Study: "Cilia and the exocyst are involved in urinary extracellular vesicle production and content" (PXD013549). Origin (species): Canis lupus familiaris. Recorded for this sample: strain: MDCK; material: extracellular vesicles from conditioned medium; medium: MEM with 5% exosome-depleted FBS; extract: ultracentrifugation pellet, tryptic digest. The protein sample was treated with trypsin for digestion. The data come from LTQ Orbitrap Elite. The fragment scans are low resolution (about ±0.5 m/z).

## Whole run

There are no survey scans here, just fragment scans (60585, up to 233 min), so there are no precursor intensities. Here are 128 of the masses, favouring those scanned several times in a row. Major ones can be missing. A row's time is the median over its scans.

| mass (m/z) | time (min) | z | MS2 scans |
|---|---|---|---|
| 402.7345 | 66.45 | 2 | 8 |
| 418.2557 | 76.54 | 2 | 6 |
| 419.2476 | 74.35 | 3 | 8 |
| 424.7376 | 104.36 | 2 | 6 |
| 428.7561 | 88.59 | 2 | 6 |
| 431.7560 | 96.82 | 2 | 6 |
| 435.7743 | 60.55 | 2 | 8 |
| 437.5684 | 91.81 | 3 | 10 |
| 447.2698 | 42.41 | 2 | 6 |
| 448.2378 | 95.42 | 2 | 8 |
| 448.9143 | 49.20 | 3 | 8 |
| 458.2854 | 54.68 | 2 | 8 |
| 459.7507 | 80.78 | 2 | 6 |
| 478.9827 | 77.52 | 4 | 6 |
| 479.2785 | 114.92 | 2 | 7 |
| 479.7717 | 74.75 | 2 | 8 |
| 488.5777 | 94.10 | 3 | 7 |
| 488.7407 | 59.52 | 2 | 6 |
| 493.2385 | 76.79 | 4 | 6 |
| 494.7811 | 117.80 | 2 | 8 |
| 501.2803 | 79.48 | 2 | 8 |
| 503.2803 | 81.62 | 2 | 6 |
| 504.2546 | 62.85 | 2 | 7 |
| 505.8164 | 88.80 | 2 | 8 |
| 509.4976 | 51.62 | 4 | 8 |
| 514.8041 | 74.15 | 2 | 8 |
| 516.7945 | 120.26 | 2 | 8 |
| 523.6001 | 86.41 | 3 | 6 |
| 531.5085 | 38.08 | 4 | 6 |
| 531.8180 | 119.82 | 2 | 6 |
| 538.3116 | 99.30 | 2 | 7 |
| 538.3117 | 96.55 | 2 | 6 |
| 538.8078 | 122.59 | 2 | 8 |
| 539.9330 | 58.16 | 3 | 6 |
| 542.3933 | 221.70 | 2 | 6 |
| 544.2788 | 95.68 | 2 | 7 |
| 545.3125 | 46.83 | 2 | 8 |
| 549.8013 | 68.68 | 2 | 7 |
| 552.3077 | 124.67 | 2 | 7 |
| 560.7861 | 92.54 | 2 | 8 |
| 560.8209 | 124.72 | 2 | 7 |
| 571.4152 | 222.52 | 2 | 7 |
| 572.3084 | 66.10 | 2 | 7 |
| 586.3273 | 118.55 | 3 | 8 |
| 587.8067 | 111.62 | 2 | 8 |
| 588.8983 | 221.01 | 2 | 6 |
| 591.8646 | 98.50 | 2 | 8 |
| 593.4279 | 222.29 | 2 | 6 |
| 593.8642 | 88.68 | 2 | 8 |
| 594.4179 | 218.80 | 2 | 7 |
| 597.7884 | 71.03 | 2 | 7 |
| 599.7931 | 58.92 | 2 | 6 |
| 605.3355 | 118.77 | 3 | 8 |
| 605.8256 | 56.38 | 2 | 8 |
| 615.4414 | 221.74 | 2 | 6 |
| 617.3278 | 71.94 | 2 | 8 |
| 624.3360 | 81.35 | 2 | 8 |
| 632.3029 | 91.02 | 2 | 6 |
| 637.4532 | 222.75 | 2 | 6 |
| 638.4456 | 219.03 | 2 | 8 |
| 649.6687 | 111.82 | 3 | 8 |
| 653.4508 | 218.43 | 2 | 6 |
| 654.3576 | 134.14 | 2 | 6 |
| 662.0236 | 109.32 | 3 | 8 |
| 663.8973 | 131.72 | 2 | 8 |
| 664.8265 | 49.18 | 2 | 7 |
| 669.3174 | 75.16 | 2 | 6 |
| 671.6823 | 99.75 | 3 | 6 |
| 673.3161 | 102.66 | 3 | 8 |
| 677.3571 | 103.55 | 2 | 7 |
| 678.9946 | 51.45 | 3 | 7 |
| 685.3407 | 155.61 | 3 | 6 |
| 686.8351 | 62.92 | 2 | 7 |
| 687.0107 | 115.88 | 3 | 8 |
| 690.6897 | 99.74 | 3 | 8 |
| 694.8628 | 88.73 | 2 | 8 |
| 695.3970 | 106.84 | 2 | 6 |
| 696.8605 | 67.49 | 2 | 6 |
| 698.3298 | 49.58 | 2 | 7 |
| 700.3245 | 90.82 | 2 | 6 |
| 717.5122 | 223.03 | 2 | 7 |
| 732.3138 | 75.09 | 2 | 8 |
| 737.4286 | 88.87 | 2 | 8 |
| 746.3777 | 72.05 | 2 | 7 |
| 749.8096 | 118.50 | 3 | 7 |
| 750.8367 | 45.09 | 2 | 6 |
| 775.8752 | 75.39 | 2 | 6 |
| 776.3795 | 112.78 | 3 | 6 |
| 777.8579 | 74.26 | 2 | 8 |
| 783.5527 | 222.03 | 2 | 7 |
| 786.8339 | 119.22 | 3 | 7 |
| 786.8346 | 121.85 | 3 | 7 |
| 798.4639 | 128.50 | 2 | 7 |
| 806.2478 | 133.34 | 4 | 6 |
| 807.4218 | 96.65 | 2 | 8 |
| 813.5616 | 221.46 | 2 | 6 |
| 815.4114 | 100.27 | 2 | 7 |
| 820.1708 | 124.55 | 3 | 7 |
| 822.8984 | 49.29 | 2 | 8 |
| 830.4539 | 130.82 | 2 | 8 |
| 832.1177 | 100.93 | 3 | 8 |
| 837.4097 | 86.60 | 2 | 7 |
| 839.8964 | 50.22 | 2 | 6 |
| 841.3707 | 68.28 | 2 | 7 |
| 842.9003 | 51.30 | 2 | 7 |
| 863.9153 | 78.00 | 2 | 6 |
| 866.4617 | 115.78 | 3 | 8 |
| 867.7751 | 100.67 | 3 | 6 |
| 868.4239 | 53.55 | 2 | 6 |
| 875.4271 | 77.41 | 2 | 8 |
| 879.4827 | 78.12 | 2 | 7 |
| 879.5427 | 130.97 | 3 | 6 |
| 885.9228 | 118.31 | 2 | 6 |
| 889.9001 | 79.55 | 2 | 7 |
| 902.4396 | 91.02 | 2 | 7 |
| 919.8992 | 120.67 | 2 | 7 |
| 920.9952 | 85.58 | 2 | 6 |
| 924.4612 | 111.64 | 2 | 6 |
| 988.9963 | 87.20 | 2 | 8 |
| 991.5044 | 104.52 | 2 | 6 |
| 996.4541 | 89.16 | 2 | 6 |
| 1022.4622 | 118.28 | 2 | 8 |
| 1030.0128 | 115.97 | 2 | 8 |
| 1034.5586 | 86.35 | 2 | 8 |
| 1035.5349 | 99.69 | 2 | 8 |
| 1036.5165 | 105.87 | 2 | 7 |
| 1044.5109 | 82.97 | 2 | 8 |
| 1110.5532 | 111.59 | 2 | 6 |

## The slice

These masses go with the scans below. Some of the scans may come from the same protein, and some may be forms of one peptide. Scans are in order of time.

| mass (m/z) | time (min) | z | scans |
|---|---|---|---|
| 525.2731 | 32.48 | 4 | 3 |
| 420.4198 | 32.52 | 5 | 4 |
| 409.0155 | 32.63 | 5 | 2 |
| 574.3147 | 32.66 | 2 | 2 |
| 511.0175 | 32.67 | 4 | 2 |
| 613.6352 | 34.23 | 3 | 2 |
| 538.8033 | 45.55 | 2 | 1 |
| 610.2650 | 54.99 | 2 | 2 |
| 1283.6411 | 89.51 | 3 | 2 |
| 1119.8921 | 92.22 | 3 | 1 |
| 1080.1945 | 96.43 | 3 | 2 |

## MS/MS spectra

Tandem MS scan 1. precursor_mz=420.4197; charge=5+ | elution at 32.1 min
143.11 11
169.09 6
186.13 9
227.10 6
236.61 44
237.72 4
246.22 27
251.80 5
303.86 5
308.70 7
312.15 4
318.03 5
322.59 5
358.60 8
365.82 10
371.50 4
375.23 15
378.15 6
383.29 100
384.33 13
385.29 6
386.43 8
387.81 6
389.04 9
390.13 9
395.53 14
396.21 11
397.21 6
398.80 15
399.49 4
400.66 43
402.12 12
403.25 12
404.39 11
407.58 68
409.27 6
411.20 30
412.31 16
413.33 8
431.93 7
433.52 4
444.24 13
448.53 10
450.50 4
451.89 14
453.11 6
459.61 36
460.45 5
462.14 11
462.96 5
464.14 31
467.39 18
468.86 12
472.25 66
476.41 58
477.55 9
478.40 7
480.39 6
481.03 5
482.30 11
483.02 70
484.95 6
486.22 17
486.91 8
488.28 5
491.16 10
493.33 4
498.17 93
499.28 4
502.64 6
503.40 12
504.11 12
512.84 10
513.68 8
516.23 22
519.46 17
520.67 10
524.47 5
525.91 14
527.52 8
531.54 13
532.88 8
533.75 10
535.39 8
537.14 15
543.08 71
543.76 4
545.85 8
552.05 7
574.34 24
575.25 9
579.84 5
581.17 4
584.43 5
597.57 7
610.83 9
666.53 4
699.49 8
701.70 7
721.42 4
Match: GLHH(cam)SAGPHPPGKGPAAPEAR (doubtful, 25%) / GLH(cam)HSAGPHPPGKGPAAPEAR (doubtful, 25%) / (cam)-GLHHSAGPHPPGKGPAAPEAR (doubtful, 15%) / GLHHSAGPH(cam)PPGKGPAAPEAR (doubtful, 5%) / another sequence or form (doubtful, 30%)
These differ only in where the modification sits.
From: Anaphase-promoting complex subunit 2 (TPRN, A0A8C0MAY9), if the peptide is right
Annotation (top candidate):
143.11	a2
236.61	y4^2
246.22	y2
375.23	y3
383.29	y12^3
407.58	b8^2
472.25	y4
476.41	b9^2
525.91	y11^2
543.08	y5 or b17^3
574.34	y12^2

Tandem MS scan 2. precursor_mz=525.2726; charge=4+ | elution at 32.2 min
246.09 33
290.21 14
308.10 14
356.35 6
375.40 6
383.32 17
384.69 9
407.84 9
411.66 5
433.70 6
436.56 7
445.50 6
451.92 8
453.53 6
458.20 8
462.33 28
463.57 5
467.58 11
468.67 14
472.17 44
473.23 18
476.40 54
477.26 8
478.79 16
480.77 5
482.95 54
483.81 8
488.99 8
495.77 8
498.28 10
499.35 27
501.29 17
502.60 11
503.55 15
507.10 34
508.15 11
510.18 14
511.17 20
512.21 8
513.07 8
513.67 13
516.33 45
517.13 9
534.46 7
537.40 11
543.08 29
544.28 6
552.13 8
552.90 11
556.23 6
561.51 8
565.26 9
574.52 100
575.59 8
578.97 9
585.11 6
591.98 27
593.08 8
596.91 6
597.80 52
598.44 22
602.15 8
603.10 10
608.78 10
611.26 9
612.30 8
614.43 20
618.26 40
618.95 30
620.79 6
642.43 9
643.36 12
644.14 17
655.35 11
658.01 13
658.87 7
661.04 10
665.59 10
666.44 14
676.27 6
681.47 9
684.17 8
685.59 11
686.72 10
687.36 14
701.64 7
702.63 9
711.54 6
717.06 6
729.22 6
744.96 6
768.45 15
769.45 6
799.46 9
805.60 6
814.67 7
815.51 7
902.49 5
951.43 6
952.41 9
Match: unidentified

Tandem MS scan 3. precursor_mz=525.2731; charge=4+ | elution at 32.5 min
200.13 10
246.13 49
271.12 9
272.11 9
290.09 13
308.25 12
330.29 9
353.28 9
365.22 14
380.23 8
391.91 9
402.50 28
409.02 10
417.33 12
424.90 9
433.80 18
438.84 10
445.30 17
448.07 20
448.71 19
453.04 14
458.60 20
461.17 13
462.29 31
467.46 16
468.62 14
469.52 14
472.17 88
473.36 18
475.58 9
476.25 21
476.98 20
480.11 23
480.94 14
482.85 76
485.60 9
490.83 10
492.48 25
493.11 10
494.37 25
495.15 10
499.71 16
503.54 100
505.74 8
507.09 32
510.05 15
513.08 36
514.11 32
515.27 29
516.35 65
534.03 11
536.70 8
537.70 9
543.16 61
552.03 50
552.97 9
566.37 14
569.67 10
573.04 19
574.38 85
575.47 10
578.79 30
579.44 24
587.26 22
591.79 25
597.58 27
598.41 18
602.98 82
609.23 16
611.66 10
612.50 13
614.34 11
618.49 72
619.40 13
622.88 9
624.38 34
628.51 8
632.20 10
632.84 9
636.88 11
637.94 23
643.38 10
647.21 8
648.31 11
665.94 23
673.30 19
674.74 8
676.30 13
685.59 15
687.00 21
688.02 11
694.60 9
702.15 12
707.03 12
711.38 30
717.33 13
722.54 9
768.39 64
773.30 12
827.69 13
Match: GLHHSAGPH(cam)PPGKGPAAPEAR (doubtful, 30%) / (cam)-GLHHSAGPHPPGKGPAAPEAR (doubtful, 20%) / GLHH(cam)SAGPHPPGKGPAAPEAR (doubtful, 10%) / GLH(cam)HSAGPHPPGKGPAAPEAR (doubtful, 10%) / another sequence or form (doubtful, 30%)
These differ only in where the modification sits.
From: Anaphase-promoting complex subunit 2 (TPRN, A0A8C0MAY9), if the peptide is right
Annotation (top candidate):
246.13	y2
290.09	b3-18
472.17	y4
473.36	y4 isotope
543.16	y5
552.03	y17^3
574.38	y12^2
614.34	y6
618.49	b19^3
665.94	b13^2
711.38	y7
768.39	y8

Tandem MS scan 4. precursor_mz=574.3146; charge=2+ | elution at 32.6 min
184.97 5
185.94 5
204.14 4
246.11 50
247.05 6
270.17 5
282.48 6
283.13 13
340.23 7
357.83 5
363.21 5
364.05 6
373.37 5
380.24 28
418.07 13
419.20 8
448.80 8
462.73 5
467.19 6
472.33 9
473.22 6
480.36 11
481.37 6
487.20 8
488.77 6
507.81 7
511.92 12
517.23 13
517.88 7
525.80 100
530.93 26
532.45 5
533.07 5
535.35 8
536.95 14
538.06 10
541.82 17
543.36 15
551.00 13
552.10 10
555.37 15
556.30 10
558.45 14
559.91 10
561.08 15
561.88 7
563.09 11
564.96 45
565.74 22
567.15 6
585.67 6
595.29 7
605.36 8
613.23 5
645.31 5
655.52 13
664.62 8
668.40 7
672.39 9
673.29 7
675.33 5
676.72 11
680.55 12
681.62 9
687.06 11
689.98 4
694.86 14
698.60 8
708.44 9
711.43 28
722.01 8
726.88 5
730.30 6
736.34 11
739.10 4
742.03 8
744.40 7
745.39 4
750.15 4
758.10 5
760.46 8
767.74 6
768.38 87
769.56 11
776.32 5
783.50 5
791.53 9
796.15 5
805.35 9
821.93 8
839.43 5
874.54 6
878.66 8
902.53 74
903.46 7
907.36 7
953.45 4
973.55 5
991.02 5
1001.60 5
Match: PPGKGPAAPEAR (confident, 99%)
From: Anaphase-promoting complex subunit 2 (TPRN, A0A8C0MAY9)
Annotation:
246.11	y2
363.21	b4-17
380.24	b4
472.33	y4
525.80	y11^2
543.36	y5
564.96	precursor-18^2
605.36	b7
711.43	y7
768.38	y8
769.56	y8 isotope
874.54	a10
902.53	b10
903.46	b10 isotope
953.45	y10
973.55	b11

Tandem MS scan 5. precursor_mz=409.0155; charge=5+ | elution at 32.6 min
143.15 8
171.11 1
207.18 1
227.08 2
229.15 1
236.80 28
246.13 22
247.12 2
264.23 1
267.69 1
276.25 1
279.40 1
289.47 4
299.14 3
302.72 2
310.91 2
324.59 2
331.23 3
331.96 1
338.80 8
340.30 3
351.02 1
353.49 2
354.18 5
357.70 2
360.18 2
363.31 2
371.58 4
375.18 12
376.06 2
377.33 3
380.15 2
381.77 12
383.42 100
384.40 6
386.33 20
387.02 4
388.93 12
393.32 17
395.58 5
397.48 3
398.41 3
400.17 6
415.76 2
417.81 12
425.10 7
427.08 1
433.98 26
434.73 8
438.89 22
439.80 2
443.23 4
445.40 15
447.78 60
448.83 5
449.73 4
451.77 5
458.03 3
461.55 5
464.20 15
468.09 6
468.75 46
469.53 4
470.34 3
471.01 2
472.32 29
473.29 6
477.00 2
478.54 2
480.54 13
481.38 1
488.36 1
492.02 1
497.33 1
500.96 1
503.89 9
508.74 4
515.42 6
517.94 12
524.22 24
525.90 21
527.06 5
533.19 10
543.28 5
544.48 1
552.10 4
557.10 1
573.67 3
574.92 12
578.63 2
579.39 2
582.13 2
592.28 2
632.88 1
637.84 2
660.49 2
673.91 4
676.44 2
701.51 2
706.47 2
Relative to scan 4, the neutral mass is about 893.43 Da heavier. Recurring here: that scan's y2, y4, y5 and y11^2.
Match: GLHHSAGPHPPGKGPAAPEAR (confident, 99%)
From: Anaphase-promoting complex subunit 2 (TPRN, A0A8C0MAY9)
Annotation:
143.15	a2
236.80	y4^2
246.13	y2
375.18	y3
376.06	y3 isotope
383.42	y12^3
445.40	b4
447.78	b9^2
468.75	y10-18^2 or y10-17^2
472.32	y4
473.29	y4 isotope
480.54	y15^3
524.22	b17^3
525.90	y11^2
533.19	y17^3
543.28	y5

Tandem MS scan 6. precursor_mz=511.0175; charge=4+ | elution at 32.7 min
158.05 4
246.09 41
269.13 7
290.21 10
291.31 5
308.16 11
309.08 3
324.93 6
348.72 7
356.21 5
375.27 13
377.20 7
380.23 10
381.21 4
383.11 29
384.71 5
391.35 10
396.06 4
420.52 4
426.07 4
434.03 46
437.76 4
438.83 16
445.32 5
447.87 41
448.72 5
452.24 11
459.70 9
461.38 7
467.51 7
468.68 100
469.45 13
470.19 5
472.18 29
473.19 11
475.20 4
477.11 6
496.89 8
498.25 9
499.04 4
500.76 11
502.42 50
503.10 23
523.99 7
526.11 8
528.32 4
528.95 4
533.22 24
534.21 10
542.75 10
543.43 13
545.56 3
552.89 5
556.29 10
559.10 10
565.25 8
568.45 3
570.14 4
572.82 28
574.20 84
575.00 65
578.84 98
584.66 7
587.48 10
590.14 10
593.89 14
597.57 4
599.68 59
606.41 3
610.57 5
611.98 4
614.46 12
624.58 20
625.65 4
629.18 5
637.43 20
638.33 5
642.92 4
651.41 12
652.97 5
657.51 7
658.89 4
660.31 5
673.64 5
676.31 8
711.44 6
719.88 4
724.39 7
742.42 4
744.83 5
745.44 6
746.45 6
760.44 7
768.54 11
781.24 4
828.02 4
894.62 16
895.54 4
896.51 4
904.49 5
The same neutral mass as scan 5, in a different charge state and at about the same time. The peaks in common include scan 5's b4, b9^2, y2, y3, y4, y5, y11^2 and y17^3.
Match: GLHHSAGPHPPGKGPAAPEAR (confident, 99%)
From: Anaphase-promoting complex subunit 2 (TPRN, A0A8C0MAY9)
Annotation:
246.09	y2
290.21	b3-18
308.16	b3
375.27	y3
445.32	b4
447.87	b9^2
472.18	y4
473.19	y4 isotope
526.11	y11^2
533.22	y17^3
543.43	y5
574.20	y12^2
578.84	y18^3
599.68	b19^3
614.46	y6
624.58	y19^3
637.43	b13^2
660.31	b7
711.44	y7
768.54	y8
894.62	b9
895.54	b9 isotope

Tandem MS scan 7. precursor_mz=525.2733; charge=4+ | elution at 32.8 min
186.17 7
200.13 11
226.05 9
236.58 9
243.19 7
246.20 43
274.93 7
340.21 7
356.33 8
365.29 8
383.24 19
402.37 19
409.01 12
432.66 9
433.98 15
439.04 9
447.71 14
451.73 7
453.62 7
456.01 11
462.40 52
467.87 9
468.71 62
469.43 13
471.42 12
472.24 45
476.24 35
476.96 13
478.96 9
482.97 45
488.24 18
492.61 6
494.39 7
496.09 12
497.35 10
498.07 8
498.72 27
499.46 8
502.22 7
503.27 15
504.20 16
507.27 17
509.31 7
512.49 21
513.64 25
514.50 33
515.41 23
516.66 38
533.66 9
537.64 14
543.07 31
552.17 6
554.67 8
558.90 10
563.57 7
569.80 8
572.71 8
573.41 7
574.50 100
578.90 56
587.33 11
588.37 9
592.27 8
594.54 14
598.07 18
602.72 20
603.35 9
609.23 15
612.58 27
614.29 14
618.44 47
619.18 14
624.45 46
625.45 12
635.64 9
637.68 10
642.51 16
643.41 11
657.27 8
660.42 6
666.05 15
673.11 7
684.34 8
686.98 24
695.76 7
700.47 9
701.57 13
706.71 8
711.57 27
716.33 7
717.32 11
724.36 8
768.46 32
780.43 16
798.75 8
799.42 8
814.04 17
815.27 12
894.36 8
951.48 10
Match: (cam)-GLHHSAGPHPPGKGPAAPEAR (doubtful, 30%) / GLH(cam)HSAGPHPPGKGPAAPEAR (doubtful, 20%) / GLHH(cam)SAGPHPPGKGPAAPEAR (doubtful, 5%) / GLHHSAGPHPPGK(cam)GPAAPEAR (doubtful, 5%) / another sequence or form (tentative, 40%)
These differ only in where the modification sits.
From: Anaphase-promoting complex subunit 2 (TPRN, A0A8C0MAY9), if the peptide is right
Annotation (top candidate):
200.13	a2
246.20	y2
356.33	y7^2
365.29	b3
472.24	y4
476.24	b9^2
502.22	b4
543.07	b17^3
573.41	b11^2
574.50	y12^2
578.90	y18^3
614.29	y6
624.45	y19^3
660.42	b6
666.05	b13^2
717.32	b7
768.46	y8
814.04	b17^2
951.48	b9

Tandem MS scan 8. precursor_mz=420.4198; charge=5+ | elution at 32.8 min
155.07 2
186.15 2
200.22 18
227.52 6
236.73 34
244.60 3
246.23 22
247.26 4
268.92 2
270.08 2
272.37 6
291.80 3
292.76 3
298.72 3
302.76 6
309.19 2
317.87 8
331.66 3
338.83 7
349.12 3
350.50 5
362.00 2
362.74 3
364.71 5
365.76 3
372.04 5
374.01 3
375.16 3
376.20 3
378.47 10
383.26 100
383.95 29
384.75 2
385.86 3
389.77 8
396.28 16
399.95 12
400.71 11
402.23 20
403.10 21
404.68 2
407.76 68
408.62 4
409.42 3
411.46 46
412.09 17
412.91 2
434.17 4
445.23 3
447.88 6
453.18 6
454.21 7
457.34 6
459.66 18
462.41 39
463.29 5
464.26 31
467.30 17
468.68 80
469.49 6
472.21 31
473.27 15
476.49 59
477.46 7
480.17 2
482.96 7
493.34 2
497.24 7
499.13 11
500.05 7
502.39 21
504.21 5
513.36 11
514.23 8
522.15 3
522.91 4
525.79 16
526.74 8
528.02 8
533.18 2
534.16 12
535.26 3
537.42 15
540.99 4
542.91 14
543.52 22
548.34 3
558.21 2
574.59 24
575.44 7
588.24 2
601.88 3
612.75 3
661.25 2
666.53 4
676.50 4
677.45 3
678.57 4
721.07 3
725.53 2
Match: (cam)-GLHHSAGPHPPGKGPAAPEAR (tentative, 45%) / GLHHSAGPH(cam)PPGKGPAAPEAR (doubtful, 10%) / GLH(cam)HSAGPHPPGKGPAAPEAR (doubtful, 10%) / GLHH(cam)SAGPHPPGKGPAAPEAR (doubtful, 5%) / another sequence or form (doubtful, 30%)
These differ only in where the modification sits.
From: Anaphase-promoting complex subunit 2 (TPRN, A0A8C0MAY9), if the peptide is right
Annotation (top candidate):
200.22	a2
236.73	y4^2
246.23	y2
407.76	b8^2
472.21	y4
476.49	b9^2
502.39	b4
525.79	y11^2
543.52	y5
574.59	y12^2

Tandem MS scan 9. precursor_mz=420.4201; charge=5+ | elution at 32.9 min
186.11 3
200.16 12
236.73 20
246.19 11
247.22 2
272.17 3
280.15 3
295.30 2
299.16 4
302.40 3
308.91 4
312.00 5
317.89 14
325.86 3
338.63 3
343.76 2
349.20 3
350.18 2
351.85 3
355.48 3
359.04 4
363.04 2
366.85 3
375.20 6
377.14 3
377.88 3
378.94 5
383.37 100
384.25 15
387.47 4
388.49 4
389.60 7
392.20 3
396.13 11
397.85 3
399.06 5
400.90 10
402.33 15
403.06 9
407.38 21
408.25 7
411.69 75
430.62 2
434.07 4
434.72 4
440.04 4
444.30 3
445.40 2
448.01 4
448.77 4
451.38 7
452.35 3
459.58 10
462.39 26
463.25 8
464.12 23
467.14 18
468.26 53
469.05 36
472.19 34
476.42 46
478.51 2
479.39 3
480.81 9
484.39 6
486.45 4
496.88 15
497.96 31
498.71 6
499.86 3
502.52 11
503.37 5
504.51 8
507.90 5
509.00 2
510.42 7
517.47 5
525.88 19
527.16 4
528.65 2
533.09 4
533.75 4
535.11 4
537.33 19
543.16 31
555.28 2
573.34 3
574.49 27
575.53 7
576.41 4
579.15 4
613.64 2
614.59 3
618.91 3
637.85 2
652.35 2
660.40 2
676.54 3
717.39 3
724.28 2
Match: (cam)-GLHHSAGPHPPGKGPAAPEAR (doubtful, 35%) / GLH(cam)HSAGPHPPGKGPAAPEAR (doubtful, 15%) / GLHH(cam)SAGPHPPGKGPAAPEAR (doubtful, 15%) / another sequence or form (doubtful, 35%)
These differ only in where the modification sits.
From: Anaphase-promoting complex subunit 2 (TPRN, A0A8C0MAY9), if the peptide is right
Annotation (top candidate):
200.16	a2
236.73	y4^2
246.19	y2
375.20	y3
383.37	y12^3
472.19	y4
476.42	b9^2
525.88	y11^2
543.16	y5
574.49	y12^2
660.40	b6
717.39	b7

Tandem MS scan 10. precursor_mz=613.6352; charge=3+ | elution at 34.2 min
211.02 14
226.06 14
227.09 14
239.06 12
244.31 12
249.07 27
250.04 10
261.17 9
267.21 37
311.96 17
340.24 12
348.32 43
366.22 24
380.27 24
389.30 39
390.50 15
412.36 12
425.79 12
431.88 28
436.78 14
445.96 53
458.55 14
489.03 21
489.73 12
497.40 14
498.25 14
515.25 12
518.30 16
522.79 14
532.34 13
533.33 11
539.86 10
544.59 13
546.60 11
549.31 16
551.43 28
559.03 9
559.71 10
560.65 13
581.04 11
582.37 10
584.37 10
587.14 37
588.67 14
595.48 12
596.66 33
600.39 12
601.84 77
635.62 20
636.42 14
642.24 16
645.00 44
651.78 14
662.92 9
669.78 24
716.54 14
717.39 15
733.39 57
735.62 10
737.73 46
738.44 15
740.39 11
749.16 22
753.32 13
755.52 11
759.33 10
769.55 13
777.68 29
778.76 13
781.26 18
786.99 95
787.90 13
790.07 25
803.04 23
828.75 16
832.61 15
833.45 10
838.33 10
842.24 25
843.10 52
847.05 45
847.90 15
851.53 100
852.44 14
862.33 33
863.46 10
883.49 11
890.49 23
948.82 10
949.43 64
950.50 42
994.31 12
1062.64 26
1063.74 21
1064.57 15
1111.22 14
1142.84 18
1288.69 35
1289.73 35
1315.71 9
Match: HEVGKPEISENTEGANK (confident, 99%)
From: LIM domain and actin binding 1 (LIMA1, A0A8C0PHB9)
Annotation:
261.17	y2
267.21	b2
348.32	b3-18
366.22	b3
389.30	y4
431.88	y8^2
445.96	b8^2
518.30	y5
551.43	b5
596.66	y11^2
601.84	b11-18^2
645.00	y12^2
733.39	y7
737.73	y14^2
786.99	y15^2
790.07	b15^2
847.05	b16^2
851.53	y16^2
862.33	y8
863.46	y8 isotope
890.49	b8
949.43	y9
950.50	y9 isotope
1062.64	y10
1063.74	y10 isotope
1288.69	y12
1289.73	y12 isotope

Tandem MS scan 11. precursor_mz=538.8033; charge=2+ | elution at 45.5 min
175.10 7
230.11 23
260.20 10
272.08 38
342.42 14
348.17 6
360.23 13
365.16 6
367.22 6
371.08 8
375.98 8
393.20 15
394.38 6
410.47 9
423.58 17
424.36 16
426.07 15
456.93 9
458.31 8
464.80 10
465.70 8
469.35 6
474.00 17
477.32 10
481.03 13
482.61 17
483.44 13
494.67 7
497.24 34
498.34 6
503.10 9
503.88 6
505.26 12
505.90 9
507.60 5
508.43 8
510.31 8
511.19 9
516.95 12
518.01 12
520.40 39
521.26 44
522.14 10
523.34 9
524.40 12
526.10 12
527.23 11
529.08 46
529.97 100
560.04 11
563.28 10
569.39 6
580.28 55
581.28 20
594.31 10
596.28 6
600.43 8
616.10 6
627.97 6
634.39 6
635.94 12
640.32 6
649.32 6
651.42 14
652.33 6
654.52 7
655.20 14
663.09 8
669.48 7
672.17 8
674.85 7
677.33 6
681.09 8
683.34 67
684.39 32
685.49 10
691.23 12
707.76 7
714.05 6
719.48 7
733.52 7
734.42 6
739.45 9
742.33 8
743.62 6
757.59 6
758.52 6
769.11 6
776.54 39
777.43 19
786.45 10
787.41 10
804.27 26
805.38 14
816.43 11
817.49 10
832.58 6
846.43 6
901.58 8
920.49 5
Match: (ac)-AGLGRPGPGPR (tentative, 60%) / another sequence or form (tentative, 40%)
From: Anaphase-promoting complex subunit 2 (TPRN, A0A8C0MAY9), if the peptide is right
Annotation:
175.10	y1
272.08	y2
426.07	y4
497.24	b5
498.34	b5 isotope
529.97	precursor-18^2
563.28	y6-17
580.28	y6
581.28	y6 isotope
594.31	b6
634.39	b7-17
651.42	b7
652.33	b7 isotope
787.41	b9-18

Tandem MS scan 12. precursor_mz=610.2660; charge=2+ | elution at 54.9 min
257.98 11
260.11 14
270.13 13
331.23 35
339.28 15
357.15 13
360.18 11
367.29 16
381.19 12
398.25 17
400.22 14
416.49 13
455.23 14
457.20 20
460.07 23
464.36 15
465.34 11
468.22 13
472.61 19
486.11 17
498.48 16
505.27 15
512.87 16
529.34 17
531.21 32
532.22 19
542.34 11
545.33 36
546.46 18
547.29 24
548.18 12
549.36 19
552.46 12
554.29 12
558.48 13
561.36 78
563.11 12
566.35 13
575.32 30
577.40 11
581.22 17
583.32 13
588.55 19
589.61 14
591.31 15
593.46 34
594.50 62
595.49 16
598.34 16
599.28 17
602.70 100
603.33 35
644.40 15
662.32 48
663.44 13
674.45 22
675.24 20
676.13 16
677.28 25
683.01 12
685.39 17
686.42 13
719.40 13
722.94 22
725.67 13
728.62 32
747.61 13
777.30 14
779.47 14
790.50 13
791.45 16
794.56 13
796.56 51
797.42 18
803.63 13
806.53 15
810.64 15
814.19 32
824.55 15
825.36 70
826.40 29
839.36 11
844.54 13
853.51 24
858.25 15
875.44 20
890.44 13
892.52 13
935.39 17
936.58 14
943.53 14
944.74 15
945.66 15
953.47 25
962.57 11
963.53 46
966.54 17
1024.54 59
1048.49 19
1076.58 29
Match: not identified

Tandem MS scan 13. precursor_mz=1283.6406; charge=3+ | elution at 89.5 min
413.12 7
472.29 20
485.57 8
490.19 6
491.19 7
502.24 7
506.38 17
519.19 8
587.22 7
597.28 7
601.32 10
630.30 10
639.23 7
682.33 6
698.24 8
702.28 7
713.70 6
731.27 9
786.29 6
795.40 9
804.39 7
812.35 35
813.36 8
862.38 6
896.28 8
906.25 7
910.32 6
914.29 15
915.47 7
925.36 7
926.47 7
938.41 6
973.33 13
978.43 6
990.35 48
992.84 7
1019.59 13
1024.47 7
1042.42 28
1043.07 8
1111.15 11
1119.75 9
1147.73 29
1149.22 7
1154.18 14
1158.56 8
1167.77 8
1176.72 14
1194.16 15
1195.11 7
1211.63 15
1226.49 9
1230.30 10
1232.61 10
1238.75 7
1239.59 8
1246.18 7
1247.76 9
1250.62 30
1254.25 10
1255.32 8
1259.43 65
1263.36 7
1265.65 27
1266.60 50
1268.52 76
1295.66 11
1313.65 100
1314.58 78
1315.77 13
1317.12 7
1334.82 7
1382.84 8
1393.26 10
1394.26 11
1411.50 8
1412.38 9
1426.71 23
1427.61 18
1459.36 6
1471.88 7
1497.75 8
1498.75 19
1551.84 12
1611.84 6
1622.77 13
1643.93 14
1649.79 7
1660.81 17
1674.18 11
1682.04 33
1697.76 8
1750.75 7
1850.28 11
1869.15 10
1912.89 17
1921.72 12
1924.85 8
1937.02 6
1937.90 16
Match: no confident match

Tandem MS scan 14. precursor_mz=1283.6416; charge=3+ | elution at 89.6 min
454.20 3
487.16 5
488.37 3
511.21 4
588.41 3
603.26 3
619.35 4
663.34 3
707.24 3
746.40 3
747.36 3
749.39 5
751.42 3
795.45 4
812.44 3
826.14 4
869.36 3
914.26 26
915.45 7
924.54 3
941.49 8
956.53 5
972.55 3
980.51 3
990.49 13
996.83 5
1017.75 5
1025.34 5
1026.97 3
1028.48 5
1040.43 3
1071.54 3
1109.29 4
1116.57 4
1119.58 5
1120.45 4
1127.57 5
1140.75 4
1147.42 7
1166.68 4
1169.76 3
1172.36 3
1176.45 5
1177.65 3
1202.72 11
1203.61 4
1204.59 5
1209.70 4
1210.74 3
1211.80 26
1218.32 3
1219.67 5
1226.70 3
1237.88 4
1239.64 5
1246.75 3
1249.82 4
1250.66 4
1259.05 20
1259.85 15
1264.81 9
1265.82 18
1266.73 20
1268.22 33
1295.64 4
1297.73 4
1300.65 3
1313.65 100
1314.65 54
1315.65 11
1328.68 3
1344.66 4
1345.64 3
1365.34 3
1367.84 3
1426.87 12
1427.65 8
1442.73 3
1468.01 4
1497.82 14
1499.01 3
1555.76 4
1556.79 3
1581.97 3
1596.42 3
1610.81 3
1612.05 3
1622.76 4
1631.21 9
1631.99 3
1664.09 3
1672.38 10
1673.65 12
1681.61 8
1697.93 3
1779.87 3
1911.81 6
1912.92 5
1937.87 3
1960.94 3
Match: VESGEPPVHPSPSPGTPSATPAASLALPTSNPASATPSQR as its M+1 isotope (fairly confident, 90%)
From: Anaphase-promoting complex subunit 2 (TPRN, A0A8C0MAY9)
Annotation:
487.16	y4
588.41	y5
746.40	y7
795.45	b8
914.26	y9 or b9-18
956.53	b20^2
1028.48	y10
1116.57	b11
1119.58	b24^2
1202.72	b26-18^2
1211.80	b26^2
1259.05	b27-18^2
1265.82	y27-18^2
1268.22	b27^2
1295.64	y13-18
1300.65	b13
1313.65	y13
1314.65	y13 isotope
1426.87	y14
1497.82	y15
1499.01	y15 isotope
1555.76	b16
1556.79	b16 isotope
1610.81	y16
1631.21	b35^2
1672.38	b36-18^2
1673.65	y35^2
1697.93	y17
1911.81	b20
1912.92	b20 isotope

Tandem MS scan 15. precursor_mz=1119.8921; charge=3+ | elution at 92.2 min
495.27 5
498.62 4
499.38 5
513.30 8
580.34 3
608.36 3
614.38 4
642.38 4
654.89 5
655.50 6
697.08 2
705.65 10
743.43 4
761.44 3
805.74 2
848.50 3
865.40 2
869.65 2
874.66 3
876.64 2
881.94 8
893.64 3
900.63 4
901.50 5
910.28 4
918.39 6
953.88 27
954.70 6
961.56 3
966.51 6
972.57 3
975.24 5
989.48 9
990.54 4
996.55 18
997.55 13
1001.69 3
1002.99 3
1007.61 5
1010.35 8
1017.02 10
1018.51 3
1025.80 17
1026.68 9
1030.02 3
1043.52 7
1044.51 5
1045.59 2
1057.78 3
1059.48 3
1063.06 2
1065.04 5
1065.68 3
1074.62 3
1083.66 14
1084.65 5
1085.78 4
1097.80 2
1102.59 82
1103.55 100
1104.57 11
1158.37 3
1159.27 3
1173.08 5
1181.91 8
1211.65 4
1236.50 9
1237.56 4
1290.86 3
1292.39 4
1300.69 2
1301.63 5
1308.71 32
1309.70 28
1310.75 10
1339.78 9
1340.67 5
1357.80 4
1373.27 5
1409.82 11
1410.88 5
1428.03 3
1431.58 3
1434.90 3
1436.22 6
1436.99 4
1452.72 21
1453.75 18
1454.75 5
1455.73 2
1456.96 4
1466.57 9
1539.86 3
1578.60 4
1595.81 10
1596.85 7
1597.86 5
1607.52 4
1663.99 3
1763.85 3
Match: NENEGTLERPAQLPNVGETPQSPGVEDAPIAK (confident, 99%)
From: LIM domain and actin binding 1 (LIMA1, A0A8C0PHB9)
Annotation:
499.38	y5
614.38	y6
705.65	y14^2
743.43	y7
881.94	b16^2
953.88	y19^2
996.55	y10
997.55	y10 isotope
1025.80	b19^2
1043.52	b9
1044.51	b9 isotope
1083.66	y11
1084.65	y11 isotope
1181.91	b22^2
1236.50	y24^2
1300.69	y25^2
1308.71	y13
1309.70	y13 isotope
1339.78	b12
1340.67	b12 isotope
1409.82	y14
1410.88	y14 isotope
1452.72	b13
1453.75	b13 isotope
1595.81	y16
1596.85	y16 isotope

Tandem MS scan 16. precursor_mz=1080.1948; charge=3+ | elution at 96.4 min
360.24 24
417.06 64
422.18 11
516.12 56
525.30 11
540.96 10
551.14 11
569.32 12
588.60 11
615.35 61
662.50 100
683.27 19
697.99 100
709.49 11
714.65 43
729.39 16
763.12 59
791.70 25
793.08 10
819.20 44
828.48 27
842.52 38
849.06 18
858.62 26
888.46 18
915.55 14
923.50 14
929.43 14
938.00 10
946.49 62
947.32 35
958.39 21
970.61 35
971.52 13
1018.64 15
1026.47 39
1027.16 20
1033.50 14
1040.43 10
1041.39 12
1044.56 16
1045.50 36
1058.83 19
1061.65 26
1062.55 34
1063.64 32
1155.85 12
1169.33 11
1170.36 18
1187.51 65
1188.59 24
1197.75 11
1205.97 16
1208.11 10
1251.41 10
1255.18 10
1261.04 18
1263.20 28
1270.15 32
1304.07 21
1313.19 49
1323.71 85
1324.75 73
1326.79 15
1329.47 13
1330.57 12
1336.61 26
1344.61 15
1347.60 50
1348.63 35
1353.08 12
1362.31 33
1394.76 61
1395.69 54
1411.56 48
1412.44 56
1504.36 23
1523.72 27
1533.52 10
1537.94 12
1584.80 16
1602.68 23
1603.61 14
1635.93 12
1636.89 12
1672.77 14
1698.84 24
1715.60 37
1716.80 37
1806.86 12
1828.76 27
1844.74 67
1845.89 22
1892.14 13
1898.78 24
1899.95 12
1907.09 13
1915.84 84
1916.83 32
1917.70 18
Match: QVNNLMQTEEC(cam)PSALEAPQQQQVVVGQGR (confident, 99%)
From: Serine incorporator 2 (SERINC2, A0A8C0PH72)
Annotation:
360.24	y3
417.06	y4
516.12	y5
569.32	b5
615.35	y6
662.50	y12^2
683.27	b6-17
697.99	y13^2
819.20	y15^2
828.48	b7
842.52	y8
858.62	b15^2
929.43	b8
946.49	y18^2
958.39	b17^2
970.61	y9
971.52	y9 isotope
1026.47	y19^2
1040.43	b9-18
1155.85	y21^2
1187.51	b10
1188.59	b10 isotope
1205.97	y22^2
1263.20	b22^2
1270.15	y23^2
1323.71	y12
1324.75	y12 isotope
1326.79	y24-18^2
1329.47	b11-18
1347.60	b11
1348.63	b11 isotope
1353.08	b24-18^2
1362.31	b24^2
1394.76	y13
1395.69	y13 isotope
1411.56	b25^2
1504.36	b27^2
1523.72	y14 or b28-18^2
1602.68	b14
1603.61	b14 isotope
1844.74	b16
1845.89	b16 isotope
1915.84	b17
1916.83	b17 isotope

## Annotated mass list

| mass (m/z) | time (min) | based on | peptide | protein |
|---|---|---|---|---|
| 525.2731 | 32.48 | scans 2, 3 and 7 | (cam)-GLHHSAGPHPPGKGPAAPEAR (only a guess) | TPRN, if the peptide is right |
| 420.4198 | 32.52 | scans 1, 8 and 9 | (cam)-GLHHSAGPHPPGKGPAAPEAR (only a guess) | TPRN, if the peptide is right |
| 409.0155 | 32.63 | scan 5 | GLHHSAGPHPPGKGPAAPEAR | TPRN |
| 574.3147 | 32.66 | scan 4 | PPGKGPAAPEAR | TPRN |
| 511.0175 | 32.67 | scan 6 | GLHHSAGPHPPGKGPAAPEAR | TPRN |
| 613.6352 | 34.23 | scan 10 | HEVGKPEISENTEGANK | LIMA1 |
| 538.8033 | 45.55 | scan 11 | (ac)-AGLGRPGPGPR (uncertain) | TPRN, if the peptide is right |
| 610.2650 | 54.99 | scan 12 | unlabelled | - |
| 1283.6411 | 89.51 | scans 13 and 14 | VESGEPPVHPSPSPGTPSATPAASLALPTSNPASATPSQR as its M+1 isotope | TPRN |
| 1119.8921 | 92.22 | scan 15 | NENEGTLERPAQLPNVGETPQSPGVEDAPIAK | LIMA1 |
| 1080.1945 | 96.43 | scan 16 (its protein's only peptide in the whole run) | QVNNLMQTEEC(cam)PSALEAPQQQQVVVGQGR | SERINC2 (rests on one peptide) |

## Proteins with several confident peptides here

- Scans 4, 5, 6 and 14: 3 peptides of Anaphase-promoting complex subunit 2 (TPRN, A0A8C0MAY9). These scans cover residues 239-259 and 280-319 of its 1676 residues. Scans 1, 3, 7, 8, 9 and 11 may belong here too.
- Scans 10 and 15: 2 peptides of LIM domain and actin binding 1 (LIMA1, A0A8C0PHB9). These scans cover residues 170-186 and 470-501 of its 762 residues.